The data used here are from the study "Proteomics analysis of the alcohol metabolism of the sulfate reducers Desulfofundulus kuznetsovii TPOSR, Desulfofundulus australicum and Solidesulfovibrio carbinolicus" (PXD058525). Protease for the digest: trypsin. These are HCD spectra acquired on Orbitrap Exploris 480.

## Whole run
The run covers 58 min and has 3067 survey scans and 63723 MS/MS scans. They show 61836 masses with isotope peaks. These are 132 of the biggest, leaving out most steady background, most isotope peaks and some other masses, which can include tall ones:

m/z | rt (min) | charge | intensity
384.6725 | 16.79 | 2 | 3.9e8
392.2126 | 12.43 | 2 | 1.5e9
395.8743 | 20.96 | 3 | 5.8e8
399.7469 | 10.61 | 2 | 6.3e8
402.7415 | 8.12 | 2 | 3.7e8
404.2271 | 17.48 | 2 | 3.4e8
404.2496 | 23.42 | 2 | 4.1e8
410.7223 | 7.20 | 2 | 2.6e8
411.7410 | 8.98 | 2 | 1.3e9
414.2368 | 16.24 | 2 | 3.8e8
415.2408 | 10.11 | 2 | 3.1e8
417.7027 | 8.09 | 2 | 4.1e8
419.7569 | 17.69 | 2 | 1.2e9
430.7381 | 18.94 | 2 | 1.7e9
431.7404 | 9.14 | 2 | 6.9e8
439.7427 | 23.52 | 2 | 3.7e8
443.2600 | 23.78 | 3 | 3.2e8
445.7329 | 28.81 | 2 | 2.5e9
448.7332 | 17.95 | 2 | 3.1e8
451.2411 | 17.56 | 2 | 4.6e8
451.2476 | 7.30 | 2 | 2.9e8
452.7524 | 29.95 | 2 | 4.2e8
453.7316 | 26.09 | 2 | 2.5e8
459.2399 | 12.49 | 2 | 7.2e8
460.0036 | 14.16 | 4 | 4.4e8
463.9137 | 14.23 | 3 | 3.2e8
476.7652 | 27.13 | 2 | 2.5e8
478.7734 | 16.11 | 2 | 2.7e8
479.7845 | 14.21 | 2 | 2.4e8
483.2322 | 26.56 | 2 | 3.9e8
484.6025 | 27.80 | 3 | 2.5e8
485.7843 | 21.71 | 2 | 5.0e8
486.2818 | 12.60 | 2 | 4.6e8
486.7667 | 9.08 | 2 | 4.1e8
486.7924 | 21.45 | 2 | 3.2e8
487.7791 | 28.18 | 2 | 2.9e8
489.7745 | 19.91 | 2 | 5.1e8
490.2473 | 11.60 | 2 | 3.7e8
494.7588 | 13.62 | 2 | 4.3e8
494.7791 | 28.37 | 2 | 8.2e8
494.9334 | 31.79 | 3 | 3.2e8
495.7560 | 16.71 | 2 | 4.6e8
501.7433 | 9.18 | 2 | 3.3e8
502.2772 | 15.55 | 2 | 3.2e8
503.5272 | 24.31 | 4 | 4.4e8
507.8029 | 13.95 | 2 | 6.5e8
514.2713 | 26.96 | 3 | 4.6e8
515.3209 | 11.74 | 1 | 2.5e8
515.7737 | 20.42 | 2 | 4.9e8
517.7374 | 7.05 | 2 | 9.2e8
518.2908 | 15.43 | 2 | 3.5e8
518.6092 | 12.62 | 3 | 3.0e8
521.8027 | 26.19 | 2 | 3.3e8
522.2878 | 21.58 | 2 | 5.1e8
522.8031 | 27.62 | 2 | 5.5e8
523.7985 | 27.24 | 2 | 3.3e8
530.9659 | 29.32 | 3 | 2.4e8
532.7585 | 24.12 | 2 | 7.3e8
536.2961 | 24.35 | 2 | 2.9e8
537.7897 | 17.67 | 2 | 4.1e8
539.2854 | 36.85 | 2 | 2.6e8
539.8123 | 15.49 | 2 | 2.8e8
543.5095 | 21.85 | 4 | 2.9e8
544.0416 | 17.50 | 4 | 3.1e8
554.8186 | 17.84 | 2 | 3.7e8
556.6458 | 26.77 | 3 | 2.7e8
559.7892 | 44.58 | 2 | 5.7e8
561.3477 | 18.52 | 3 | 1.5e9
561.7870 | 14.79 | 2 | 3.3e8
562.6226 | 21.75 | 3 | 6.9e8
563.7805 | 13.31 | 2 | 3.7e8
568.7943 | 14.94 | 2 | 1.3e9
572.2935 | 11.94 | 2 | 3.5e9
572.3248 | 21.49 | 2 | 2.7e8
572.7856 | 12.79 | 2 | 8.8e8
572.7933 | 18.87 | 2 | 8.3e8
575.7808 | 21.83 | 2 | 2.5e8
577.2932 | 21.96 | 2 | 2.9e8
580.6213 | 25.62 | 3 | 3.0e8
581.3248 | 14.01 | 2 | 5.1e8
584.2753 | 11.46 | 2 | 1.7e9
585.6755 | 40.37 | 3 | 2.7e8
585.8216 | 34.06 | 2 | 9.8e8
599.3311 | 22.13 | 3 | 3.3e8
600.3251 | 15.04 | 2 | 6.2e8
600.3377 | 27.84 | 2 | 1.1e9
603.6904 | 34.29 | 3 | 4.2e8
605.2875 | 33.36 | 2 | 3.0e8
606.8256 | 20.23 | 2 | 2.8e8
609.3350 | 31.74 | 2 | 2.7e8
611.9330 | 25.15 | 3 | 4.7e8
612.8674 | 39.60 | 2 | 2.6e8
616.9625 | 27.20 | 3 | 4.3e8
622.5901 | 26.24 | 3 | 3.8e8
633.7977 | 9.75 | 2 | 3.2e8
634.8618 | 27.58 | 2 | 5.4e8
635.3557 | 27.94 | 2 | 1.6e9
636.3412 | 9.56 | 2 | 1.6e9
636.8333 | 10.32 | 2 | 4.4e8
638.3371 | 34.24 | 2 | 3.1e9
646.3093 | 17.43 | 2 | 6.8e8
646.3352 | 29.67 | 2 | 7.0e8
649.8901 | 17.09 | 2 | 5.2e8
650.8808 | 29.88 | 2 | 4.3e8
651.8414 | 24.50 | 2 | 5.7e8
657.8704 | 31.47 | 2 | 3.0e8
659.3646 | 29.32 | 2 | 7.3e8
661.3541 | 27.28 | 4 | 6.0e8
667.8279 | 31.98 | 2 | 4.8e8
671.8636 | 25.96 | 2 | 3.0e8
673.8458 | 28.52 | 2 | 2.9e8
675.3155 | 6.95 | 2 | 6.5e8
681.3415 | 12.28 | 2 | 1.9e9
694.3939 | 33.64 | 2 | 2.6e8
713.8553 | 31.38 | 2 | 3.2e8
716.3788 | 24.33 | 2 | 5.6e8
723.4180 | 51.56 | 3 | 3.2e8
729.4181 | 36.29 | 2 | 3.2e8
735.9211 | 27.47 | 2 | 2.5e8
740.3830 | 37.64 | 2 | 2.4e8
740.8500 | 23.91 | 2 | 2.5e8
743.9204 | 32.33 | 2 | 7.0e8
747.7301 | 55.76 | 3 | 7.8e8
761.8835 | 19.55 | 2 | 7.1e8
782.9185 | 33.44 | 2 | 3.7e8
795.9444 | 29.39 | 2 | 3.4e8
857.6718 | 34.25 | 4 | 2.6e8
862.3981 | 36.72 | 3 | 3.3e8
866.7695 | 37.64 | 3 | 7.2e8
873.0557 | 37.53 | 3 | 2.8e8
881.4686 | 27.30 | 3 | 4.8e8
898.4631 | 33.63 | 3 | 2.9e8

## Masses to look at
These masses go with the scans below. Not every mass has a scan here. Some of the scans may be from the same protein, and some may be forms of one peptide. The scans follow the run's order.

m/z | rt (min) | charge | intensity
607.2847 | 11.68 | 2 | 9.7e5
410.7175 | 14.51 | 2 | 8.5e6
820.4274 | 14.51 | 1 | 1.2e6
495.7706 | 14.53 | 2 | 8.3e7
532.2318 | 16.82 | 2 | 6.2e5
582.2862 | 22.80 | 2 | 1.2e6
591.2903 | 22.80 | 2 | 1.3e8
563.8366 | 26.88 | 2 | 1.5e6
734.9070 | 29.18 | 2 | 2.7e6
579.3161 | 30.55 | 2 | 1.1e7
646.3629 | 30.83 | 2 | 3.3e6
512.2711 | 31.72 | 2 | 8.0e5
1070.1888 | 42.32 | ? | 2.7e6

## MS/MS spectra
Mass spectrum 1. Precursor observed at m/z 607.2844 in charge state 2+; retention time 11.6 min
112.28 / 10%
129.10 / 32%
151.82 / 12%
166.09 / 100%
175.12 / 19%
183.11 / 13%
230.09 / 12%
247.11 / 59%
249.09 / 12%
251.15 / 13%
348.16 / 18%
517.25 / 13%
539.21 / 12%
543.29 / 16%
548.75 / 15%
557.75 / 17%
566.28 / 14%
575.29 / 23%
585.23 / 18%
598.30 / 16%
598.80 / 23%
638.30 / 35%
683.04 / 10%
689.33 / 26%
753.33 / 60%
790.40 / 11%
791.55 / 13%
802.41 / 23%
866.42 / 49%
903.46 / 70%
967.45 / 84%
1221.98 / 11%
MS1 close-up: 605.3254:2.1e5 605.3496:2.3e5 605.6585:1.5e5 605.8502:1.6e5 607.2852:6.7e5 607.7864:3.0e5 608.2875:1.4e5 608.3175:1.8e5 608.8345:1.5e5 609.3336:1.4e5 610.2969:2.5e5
Ranking:
* VM(ox)TLDTM(ox)SQR (0.99)
Source protein: Lipoprotein (C3Y92_02590, A0A4P6HIH3, Solidesulfovibrio carbinolicus)
Interpreted peaks:
m/z 175.12: y1
m/z 638.30: y5
m/z 753.33: y6
m/z 866.42: y7
m/z 967.45: y8
m/z 557.75: y9++
m/z 247.11: b2
m/z 348.16: b3
m/z 689.33: y6-CH4SO
m/z 802.41: y7-CH4SO
m/z 903.46: y8-CH4SO
m/z 548.75: y9-H2O++
m/z 183.11: b2-CH4SO
m/z 249.09: M(ox)T internal

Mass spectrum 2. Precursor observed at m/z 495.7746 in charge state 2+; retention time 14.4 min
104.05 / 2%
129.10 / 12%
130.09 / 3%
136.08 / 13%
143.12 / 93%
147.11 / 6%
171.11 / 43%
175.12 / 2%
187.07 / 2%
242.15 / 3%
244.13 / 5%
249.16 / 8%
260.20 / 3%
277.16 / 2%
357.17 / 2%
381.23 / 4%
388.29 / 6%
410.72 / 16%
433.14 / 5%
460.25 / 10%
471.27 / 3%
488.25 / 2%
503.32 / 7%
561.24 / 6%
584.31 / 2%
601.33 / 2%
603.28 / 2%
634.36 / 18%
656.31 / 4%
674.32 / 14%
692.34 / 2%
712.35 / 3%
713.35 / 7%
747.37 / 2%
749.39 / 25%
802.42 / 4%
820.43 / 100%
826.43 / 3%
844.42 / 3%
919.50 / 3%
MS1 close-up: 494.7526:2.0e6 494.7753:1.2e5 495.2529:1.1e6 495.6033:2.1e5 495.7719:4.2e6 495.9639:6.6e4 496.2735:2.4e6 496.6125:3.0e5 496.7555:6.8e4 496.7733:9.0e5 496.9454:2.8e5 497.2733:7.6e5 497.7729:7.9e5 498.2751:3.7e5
Ranking:
* AVADMDKLK (0.90)
Source protein: Lipoprotein (C3Y92_02590, A0A4P6HIH3, Solidesulfovibrio carbinolicus)
Interpreted peaks:
m/z 147.11: y1
m/z 260.20: y2
m/z 388.29: y3
m/z 503.32: y4
m/z 634.36: y5
m/z 749.39: y6
m/z 820.43: y7
m/z 410.72: y7++
m/z 919.50: y8
m/z 460.25: y8++
m/z 171.11: b2
m/z 242.15: b3
m/z 844.42: b8
m/z 129.10: y1-H2O
m/z 130.09: y1-NH3
m/z 802.42: y7-H2O
m/z 143.12: a2
m/z 187.07: AD internal
m/z 244.13: DK internal
m/z 433.14: ADMD internal
m/z 488.25: MDKL internal
m/z 104.05: M immonium

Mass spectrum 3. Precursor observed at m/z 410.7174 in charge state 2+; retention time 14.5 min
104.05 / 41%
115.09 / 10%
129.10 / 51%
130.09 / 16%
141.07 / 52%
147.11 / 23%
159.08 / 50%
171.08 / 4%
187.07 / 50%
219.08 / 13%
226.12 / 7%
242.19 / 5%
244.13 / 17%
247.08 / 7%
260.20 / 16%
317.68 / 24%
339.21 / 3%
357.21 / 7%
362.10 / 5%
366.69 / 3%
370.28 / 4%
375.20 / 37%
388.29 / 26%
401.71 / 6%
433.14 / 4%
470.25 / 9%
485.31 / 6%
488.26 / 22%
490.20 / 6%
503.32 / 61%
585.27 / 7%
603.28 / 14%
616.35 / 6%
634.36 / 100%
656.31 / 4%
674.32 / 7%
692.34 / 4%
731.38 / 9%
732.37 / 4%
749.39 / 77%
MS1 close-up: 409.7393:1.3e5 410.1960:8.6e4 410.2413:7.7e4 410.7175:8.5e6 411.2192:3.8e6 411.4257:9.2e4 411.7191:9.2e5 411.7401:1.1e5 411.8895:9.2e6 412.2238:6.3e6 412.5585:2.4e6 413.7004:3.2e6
Relative to scan 2, the neutral mass is about 170.11 Da lighter. The two peak together, so the shorter may have broken off the longer in the ion source. Recurring here: that scan's y1, y2, y3, y4, y5 and y6. Moved by the same mass, divided by the ion's charge: that scan's b8 to 674.32 (b6 here), y8++ to 375.20 (y6++ here).
Ranking:
* ADMDKLK (0.99)
Source protein: Lipoprotein (C3Y92_02590, A0A4P6HIH3, Solidesulfovibrio carbinolicus)
Interpreted peaks:
m/z 147.11: y1
m/z 260.20: y2
m/z 388.29: y3
m/z 503.32: y4
m/z 634.36: y5
m/z 317.68: y5++
m/z 749.39: y6
m/z 375.20: y6++
m/z 187.07: b2
m/z 433.14: b4
m/z 674.32: b6
m/z 129.10: y1-H2O
m/z 130.09: y1-NH3
m/z 242.19: y2-H2O
m/z 370.28: y3-H2O
m/z 485.31: y4-H2O
m/z 616.35: y5-H2O
m/z 731.38: y6-H2O
m/z 366.69: y6-NH3++
m/z 656.31: b6-H2O
m/z 159.08: a2
m/z 401.71: prec-H2O++
m/z 219.08: DM-CO internal
m/z 244.13: DK internal
m/z 247.08: DM internal
m/z 357.21: DKL internal
m/z 362.10: DMD internal
m/z 488.26: MDKL internal
m/z 490.20: DMDK internal
m/z 104.05: M immonium

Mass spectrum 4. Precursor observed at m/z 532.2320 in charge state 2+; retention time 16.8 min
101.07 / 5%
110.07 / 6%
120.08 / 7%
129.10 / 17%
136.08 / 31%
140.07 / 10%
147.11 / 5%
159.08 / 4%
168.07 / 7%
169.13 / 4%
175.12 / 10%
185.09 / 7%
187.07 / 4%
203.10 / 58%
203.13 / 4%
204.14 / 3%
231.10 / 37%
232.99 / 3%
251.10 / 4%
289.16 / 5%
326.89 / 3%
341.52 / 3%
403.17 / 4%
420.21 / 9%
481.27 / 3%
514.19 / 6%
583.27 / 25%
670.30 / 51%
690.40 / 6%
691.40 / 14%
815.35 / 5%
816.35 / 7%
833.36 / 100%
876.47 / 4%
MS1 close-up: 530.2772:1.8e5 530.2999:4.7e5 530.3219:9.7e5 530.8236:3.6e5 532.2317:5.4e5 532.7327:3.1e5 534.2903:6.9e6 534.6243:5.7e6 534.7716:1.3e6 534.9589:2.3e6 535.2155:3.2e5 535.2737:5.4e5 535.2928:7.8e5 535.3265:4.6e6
Ranking:
* TEYSYMNR (0.99)
Source protein: Phosphoenolpyruvate-protein phosphotransferase (ptsP, A0A4P6HNY3, Solidesulfovibrio carbinolicus)
Interpreted peaks:
m/z 175.12: y1
m/z 289.16: y2
m/z 420.21: y3
m/z 583.27: y4
m/z 670.30: y5
m/z 833.36: y6
m/z 231.10: b2
m/z 815.35: y6-H2O
m/z 816.35: y6-NH3
m/z 203.10: a2
m/z 251.10: YS internal
m/z 136.08: Y immonium

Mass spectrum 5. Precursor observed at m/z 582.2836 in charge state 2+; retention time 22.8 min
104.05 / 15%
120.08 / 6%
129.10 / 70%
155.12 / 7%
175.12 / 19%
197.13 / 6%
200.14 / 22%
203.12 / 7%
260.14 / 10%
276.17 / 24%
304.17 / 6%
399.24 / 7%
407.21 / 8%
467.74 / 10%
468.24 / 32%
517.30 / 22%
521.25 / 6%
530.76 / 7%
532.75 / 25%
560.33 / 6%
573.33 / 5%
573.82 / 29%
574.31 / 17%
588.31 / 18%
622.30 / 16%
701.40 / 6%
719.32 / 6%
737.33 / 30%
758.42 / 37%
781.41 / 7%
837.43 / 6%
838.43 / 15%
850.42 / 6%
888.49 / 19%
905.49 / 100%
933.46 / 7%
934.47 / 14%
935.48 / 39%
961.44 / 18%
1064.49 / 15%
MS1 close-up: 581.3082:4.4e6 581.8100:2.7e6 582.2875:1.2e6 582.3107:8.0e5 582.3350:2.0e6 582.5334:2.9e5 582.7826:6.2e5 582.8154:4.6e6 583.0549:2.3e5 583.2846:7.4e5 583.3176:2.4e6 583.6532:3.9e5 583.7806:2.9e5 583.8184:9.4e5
Ranking:
* VMT(-h2o)LDTMSQR (0.90)
Source protein: Lipoprotein (C3Y92_02590, A0A4P6HIH3, Solidesulfovibrio carbinolicus)
Interpreted peaks:
m/z 175.12: y1
m/z 521.25: y4
m/z 622.30: y5
m/z 737.33: y6
m/z 850.42: y7
m/z 933.46: y8
m/z 1064.49: y9
m/z 532.75: y9++
m/z 719.32: y6-H2O
m/z 203.12: a2
m/z 104.05: M immonium

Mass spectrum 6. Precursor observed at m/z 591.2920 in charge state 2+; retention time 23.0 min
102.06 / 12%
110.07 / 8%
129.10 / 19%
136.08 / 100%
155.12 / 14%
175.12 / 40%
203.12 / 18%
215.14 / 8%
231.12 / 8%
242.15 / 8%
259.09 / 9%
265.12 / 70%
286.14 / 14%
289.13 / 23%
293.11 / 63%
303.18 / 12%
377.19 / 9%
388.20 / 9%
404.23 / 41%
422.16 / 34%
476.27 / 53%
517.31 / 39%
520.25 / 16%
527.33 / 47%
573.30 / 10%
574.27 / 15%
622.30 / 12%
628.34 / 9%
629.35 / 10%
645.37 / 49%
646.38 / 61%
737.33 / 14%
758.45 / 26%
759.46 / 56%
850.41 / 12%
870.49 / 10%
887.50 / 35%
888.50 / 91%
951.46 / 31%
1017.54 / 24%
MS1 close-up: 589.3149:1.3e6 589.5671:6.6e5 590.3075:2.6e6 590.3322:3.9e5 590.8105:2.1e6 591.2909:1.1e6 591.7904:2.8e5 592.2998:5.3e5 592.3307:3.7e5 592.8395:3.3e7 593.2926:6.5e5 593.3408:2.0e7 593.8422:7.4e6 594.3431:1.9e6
Against scan 5, this peptide measures about 18.02 Da heavier. The peaks in common include scan 5's y1, y5, y6 and y7. Moved by the same mass: scan 5's y8 to 951.46.
Ranking:
* VMTLDTMSQR (0.90)
Source protein: Lipoprotein (C3Y92_02590, A0A4P6HIH3, Solidesulfovibrio carbinolicus)
Interpreted peaks:
m/z 175.12: y1
m/z 303.18: y2
m/z 622.30: y5
m/z 737.33: y6
m/z 850.41: y7
m/z 951.46: y8
m/z 231.12: b2
m/z 203.12: a2
Likely also present: YEELQITAGR, 2+, precursor 590.31. Ions: b2 293.11, y4 404.23, b3 422.16, y5 517.31, y6 645.37, y7 758.45, y8 887.50

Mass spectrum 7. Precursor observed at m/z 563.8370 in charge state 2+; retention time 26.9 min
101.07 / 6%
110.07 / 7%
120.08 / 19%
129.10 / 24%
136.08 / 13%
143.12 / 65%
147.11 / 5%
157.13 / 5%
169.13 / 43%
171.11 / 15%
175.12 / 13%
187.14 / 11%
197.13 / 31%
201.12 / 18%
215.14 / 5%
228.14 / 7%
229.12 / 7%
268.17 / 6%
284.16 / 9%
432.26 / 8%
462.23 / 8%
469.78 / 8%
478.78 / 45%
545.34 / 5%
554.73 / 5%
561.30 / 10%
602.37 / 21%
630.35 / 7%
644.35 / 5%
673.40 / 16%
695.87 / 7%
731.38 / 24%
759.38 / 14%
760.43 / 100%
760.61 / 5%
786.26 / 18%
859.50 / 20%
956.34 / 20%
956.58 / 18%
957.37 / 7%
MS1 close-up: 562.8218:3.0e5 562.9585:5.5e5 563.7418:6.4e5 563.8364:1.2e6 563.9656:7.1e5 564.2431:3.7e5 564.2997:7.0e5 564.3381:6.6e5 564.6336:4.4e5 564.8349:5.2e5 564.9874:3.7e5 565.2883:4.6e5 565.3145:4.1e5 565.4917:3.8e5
Ranking:
* GIPVSAGISIGR (0.99)
Source protein: Phosphoenolpyruvate-protein phosphotransferase (ptsP, A0A4P6HNY3, Solidesulfovibrio carbinolicus)
Interpreted peaks:
m/z 175.12: y1
m/z 432.26: y4
m/z 545.34: y5
m/z 602.37: y6
m/z 673.40: y7
m/z 760.43: y8
m/z 859.50: y9
m/z 478.78: y10++
m/z 171.11: b2
m/z 268.17: b3
m/z 469.78: y10-H2O++
m/z 143.12: a2
m/z 169.13: PV-CO internal
m/z 197.13: PV internal
m/z 201.12: IS internal
m/z 284.16: PVS internal

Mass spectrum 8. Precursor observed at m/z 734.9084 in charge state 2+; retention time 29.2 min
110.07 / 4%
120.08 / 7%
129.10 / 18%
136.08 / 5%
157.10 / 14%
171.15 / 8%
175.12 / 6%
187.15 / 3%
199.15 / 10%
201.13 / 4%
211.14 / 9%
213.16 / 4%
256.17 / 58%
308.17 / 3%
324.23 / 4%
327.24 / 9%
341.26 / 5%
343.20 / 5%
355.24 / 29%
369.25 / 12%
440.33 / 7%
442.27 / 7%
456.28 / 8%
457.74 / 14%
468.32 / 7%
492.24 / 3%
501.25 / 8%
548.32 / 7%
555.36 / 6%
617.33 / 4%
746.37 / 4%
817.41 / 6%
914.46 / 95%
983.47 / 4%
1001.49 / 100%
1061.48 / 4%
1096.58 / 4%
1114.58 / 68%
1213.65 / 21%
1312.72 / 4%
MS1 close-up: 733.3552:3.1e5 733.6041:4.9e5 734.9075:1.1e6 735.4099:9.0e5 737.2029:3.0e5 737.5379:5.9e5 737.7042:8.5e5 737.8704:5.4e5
Ranking:
* GVVVLSPAEEELAR (0.99)
Source protein: Phosphoenolpyruvate-protein phosphotransferase (ptsP, A0A4P6HNY3, Solidesulfovibrio carbinolicus)
Interpreted peaks:
m/z 175.12: y1
m/z 617.33: y5
m/z 746.37: y6
m/z 817.41: y7
m/z 914.46: y8
m/z 457.74: y8++
m/z 1001.49: y9
m/z 501.25: y9++
m/z 1114.58: y10
m/z 1213.65: y11
m/z 1312.72: y12
m/z 157.10: b2
m/z 256.17: b3
m/z 355.24: b4
m/z 468.32: b5
m/z 555.36: b6
m/z 492.24: y9-H2O++
m/z 1096.58: y10-H2O
m/z 129.10: a2
m/z 327.24: a4
m/z 440.33: a5
m/z 171.15: VV-CO internal
m/z 199.15: VV internal
m/z 201.13: LS internal
m/z 213.16: VL internal

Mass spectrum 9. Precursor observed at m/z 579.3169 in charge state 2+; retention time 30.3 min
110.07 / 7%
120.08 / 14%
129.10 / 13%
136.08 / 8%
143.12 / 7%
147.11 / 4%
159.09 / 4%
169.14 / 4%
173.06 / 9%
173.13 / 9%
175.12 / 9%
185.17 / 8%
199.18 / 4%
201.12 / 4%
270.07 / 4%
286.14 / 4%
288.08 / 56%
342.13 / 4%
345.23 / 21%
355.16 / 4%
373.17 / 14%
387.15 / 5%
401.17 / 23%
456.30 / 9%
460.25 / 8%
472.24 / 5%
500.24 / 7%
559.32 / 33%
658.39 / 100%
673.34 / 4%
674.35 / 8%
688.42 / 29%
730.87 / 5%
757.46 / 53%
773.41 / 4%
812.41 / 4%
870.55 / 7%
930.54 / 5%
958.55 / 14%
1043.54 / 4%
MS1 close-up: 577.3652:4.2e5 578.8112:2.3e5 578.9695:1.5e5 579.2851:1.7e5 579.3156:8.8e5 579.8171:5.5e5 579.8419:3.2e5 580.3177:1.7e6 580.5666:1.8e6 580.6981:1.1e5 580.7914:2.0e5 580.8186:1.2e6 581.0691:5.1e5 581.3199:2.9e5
Ranking:
* DGDLVVVDGLR (0.99)
Source protein: Phosphoenolpyruvate-protein phosphotransferase (ptsP, A0A4P6HNY3, Solidesulfovibrio carbinolicus)
Interpreted peaks:
m/z 175.12: y1
m/z 345.23: y3
m/z 460.25: y4
m/z 559.32: y5
m/z 658.39: y6
m/z 757.46: y7
m/z 870.55: y8
m/z 173.06: b2
m/z 288.08: b3
m/z 401.17: b4
m/z 500.24: b5
m/z 270.07: b3-H2O
m/z 373.17: a4
m/z 472.24: a5
m/z 286.14: GDL internal

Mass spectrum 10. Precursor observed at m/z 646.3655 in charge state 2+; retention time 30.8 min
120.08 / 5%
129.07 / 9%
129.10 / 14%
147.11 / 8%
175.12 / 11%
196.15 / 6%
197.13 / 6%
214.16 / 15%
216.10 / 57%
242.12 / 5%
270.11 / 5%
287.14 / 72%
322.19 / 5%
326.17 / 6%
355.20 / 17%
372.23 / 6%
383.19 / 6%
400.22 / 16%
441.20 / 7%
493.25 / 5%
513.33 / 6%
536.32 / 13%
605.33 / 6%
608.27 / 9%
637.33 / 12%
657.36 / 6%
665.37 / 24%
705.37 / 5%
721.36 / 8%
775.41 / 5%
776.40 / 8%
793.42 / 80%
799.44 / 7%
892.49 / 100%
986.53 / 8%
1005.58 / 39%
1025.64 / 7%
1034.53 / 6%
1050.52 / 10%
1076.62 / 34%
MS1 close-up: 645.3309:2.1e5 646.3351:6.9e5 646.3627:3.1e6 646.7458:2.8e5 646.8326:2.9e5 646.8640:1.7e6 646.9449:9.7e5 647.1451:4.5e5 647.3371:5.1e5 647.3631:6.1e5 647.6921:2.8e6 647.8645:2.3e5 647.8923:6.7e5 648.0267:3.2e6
Ranking:
* TNALVQETIFR (0.90)
Source protein: Phosphoenolpyruvate-protein phosphotransferase (ptsP, A0A4P6HNY3, Solidesulfovibrio carbinolicus)
Interpreted peaks:
m/z 175.12: y1
m/z 322.19: y2
m/z 536.32: y4
m/z 665.37: y5
m/z 793.42: y6
m/z 892.49: y7
m/z 1005.58: y8
m/z 1076.62: y9
m/z 216.10: b2
m/z 287.14: b3
m/z 400.22: b4
m/z 775.41: y6-H2O
m/z 776.40: y6-NH3
m/z 270.11: b3-NH3
m/z 383.19: b4-NH3
m/z 372.23: a4
m/z 120.08: F immonium
Likely also present: QITDLLDAAGM(ox)K, 2+, precursor 646.34. Ions: y1 147.11, y5 493.25, y6 608.27, y7 721.36, y10 1050.52

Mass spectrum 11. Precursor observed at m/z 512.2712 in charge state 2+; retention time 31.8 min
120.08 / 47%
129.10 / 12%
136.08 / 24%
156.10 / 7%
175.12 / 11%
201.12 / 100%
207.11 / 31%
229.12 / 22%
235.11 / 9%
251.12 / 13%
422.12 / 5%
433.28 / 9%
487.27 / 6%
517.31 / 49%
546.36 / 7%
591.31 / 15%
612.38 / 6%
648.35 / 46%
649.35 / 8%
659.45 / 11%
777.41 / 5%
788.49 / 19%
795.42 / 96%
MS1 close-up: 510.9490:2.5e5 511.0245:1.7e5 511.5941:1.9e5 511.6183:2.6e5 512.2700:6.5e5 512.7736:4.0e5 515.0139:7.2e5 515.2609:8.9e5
Ranking:
* DIFMTQLR (0.80)
Source protein: Phosphoenolpyruvate-protein phosphotransferase (ptsP, A0A4P6HNY3, Solidesulfovibrio carbinolicus), if the peptide is right
Interpreted peaks:
m/z 175.12: y1
m/z 517.31: y4
m/z 648.35: y5
m/z 795.42: y6
m/z 229.12: b2
m/z 777.41: y6-H2O
m/z 201.12: a2
m/z 120.08: F immonium

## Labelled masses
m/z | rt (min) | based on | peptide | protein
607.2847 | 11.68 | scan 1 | VM(ox)TLDTM(ox)SQR | Lipoprotein (A0A4P6HIH3)
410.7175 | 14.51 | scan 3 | ADMDKLK | Lipoprotein (A0A4P6HIH3)
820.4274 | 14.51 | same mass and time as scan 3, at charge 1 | ADMDKLK | Lipoprotein (A0A4P6HIH3)
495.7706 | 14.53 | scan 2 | AVADMDKLK | Lipoprotein (A0A4P6HIH3)
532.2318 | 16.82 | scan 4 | TEYSYMNR | ptsP
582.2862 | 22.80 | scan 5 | VMT(-h2o)LDTMSQR | Lipoprotein (A0A4P6HIH3)
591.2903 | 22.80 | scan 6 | VMTLDTMSQR | Lipoprotein (A0A4P6HIH3)
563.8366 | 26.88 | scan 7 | GIPVSAGISIGR | ptsP
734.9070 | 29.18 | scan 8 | GVVVLSPAEEELAR | ptsP
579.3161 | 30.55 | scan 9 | DGDLVVVDGLR | ptsP
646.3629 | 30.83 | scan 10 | TNALVQETIFR | ptsP
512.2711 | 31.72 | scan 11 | DIFMTQLR (uncertain) | ptsP, if the peptide is right
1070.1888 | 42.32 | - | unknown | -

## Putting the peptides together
- Scans 1, 2, 3, 5 and 6: 3 peptides of Lipoprotein (C3Y92_02590, A0A4P6HIH3, Solidesulfovibrio carbinolicus). These scans cover residues 229-238 and 243-251 of its 251 residues.
- Scans 4, 7, 8, 9 and 10: 5 peptides of Phosphoenolpyruvate-protein phosphotransferase (ptsP, A0A4P6HNY3, Solidesulfovibrio carbinolicus). These scans cover residues 6-17, 215-239, 298-305 and 562-572 of its 593 residues. Scan 11 may belong here too.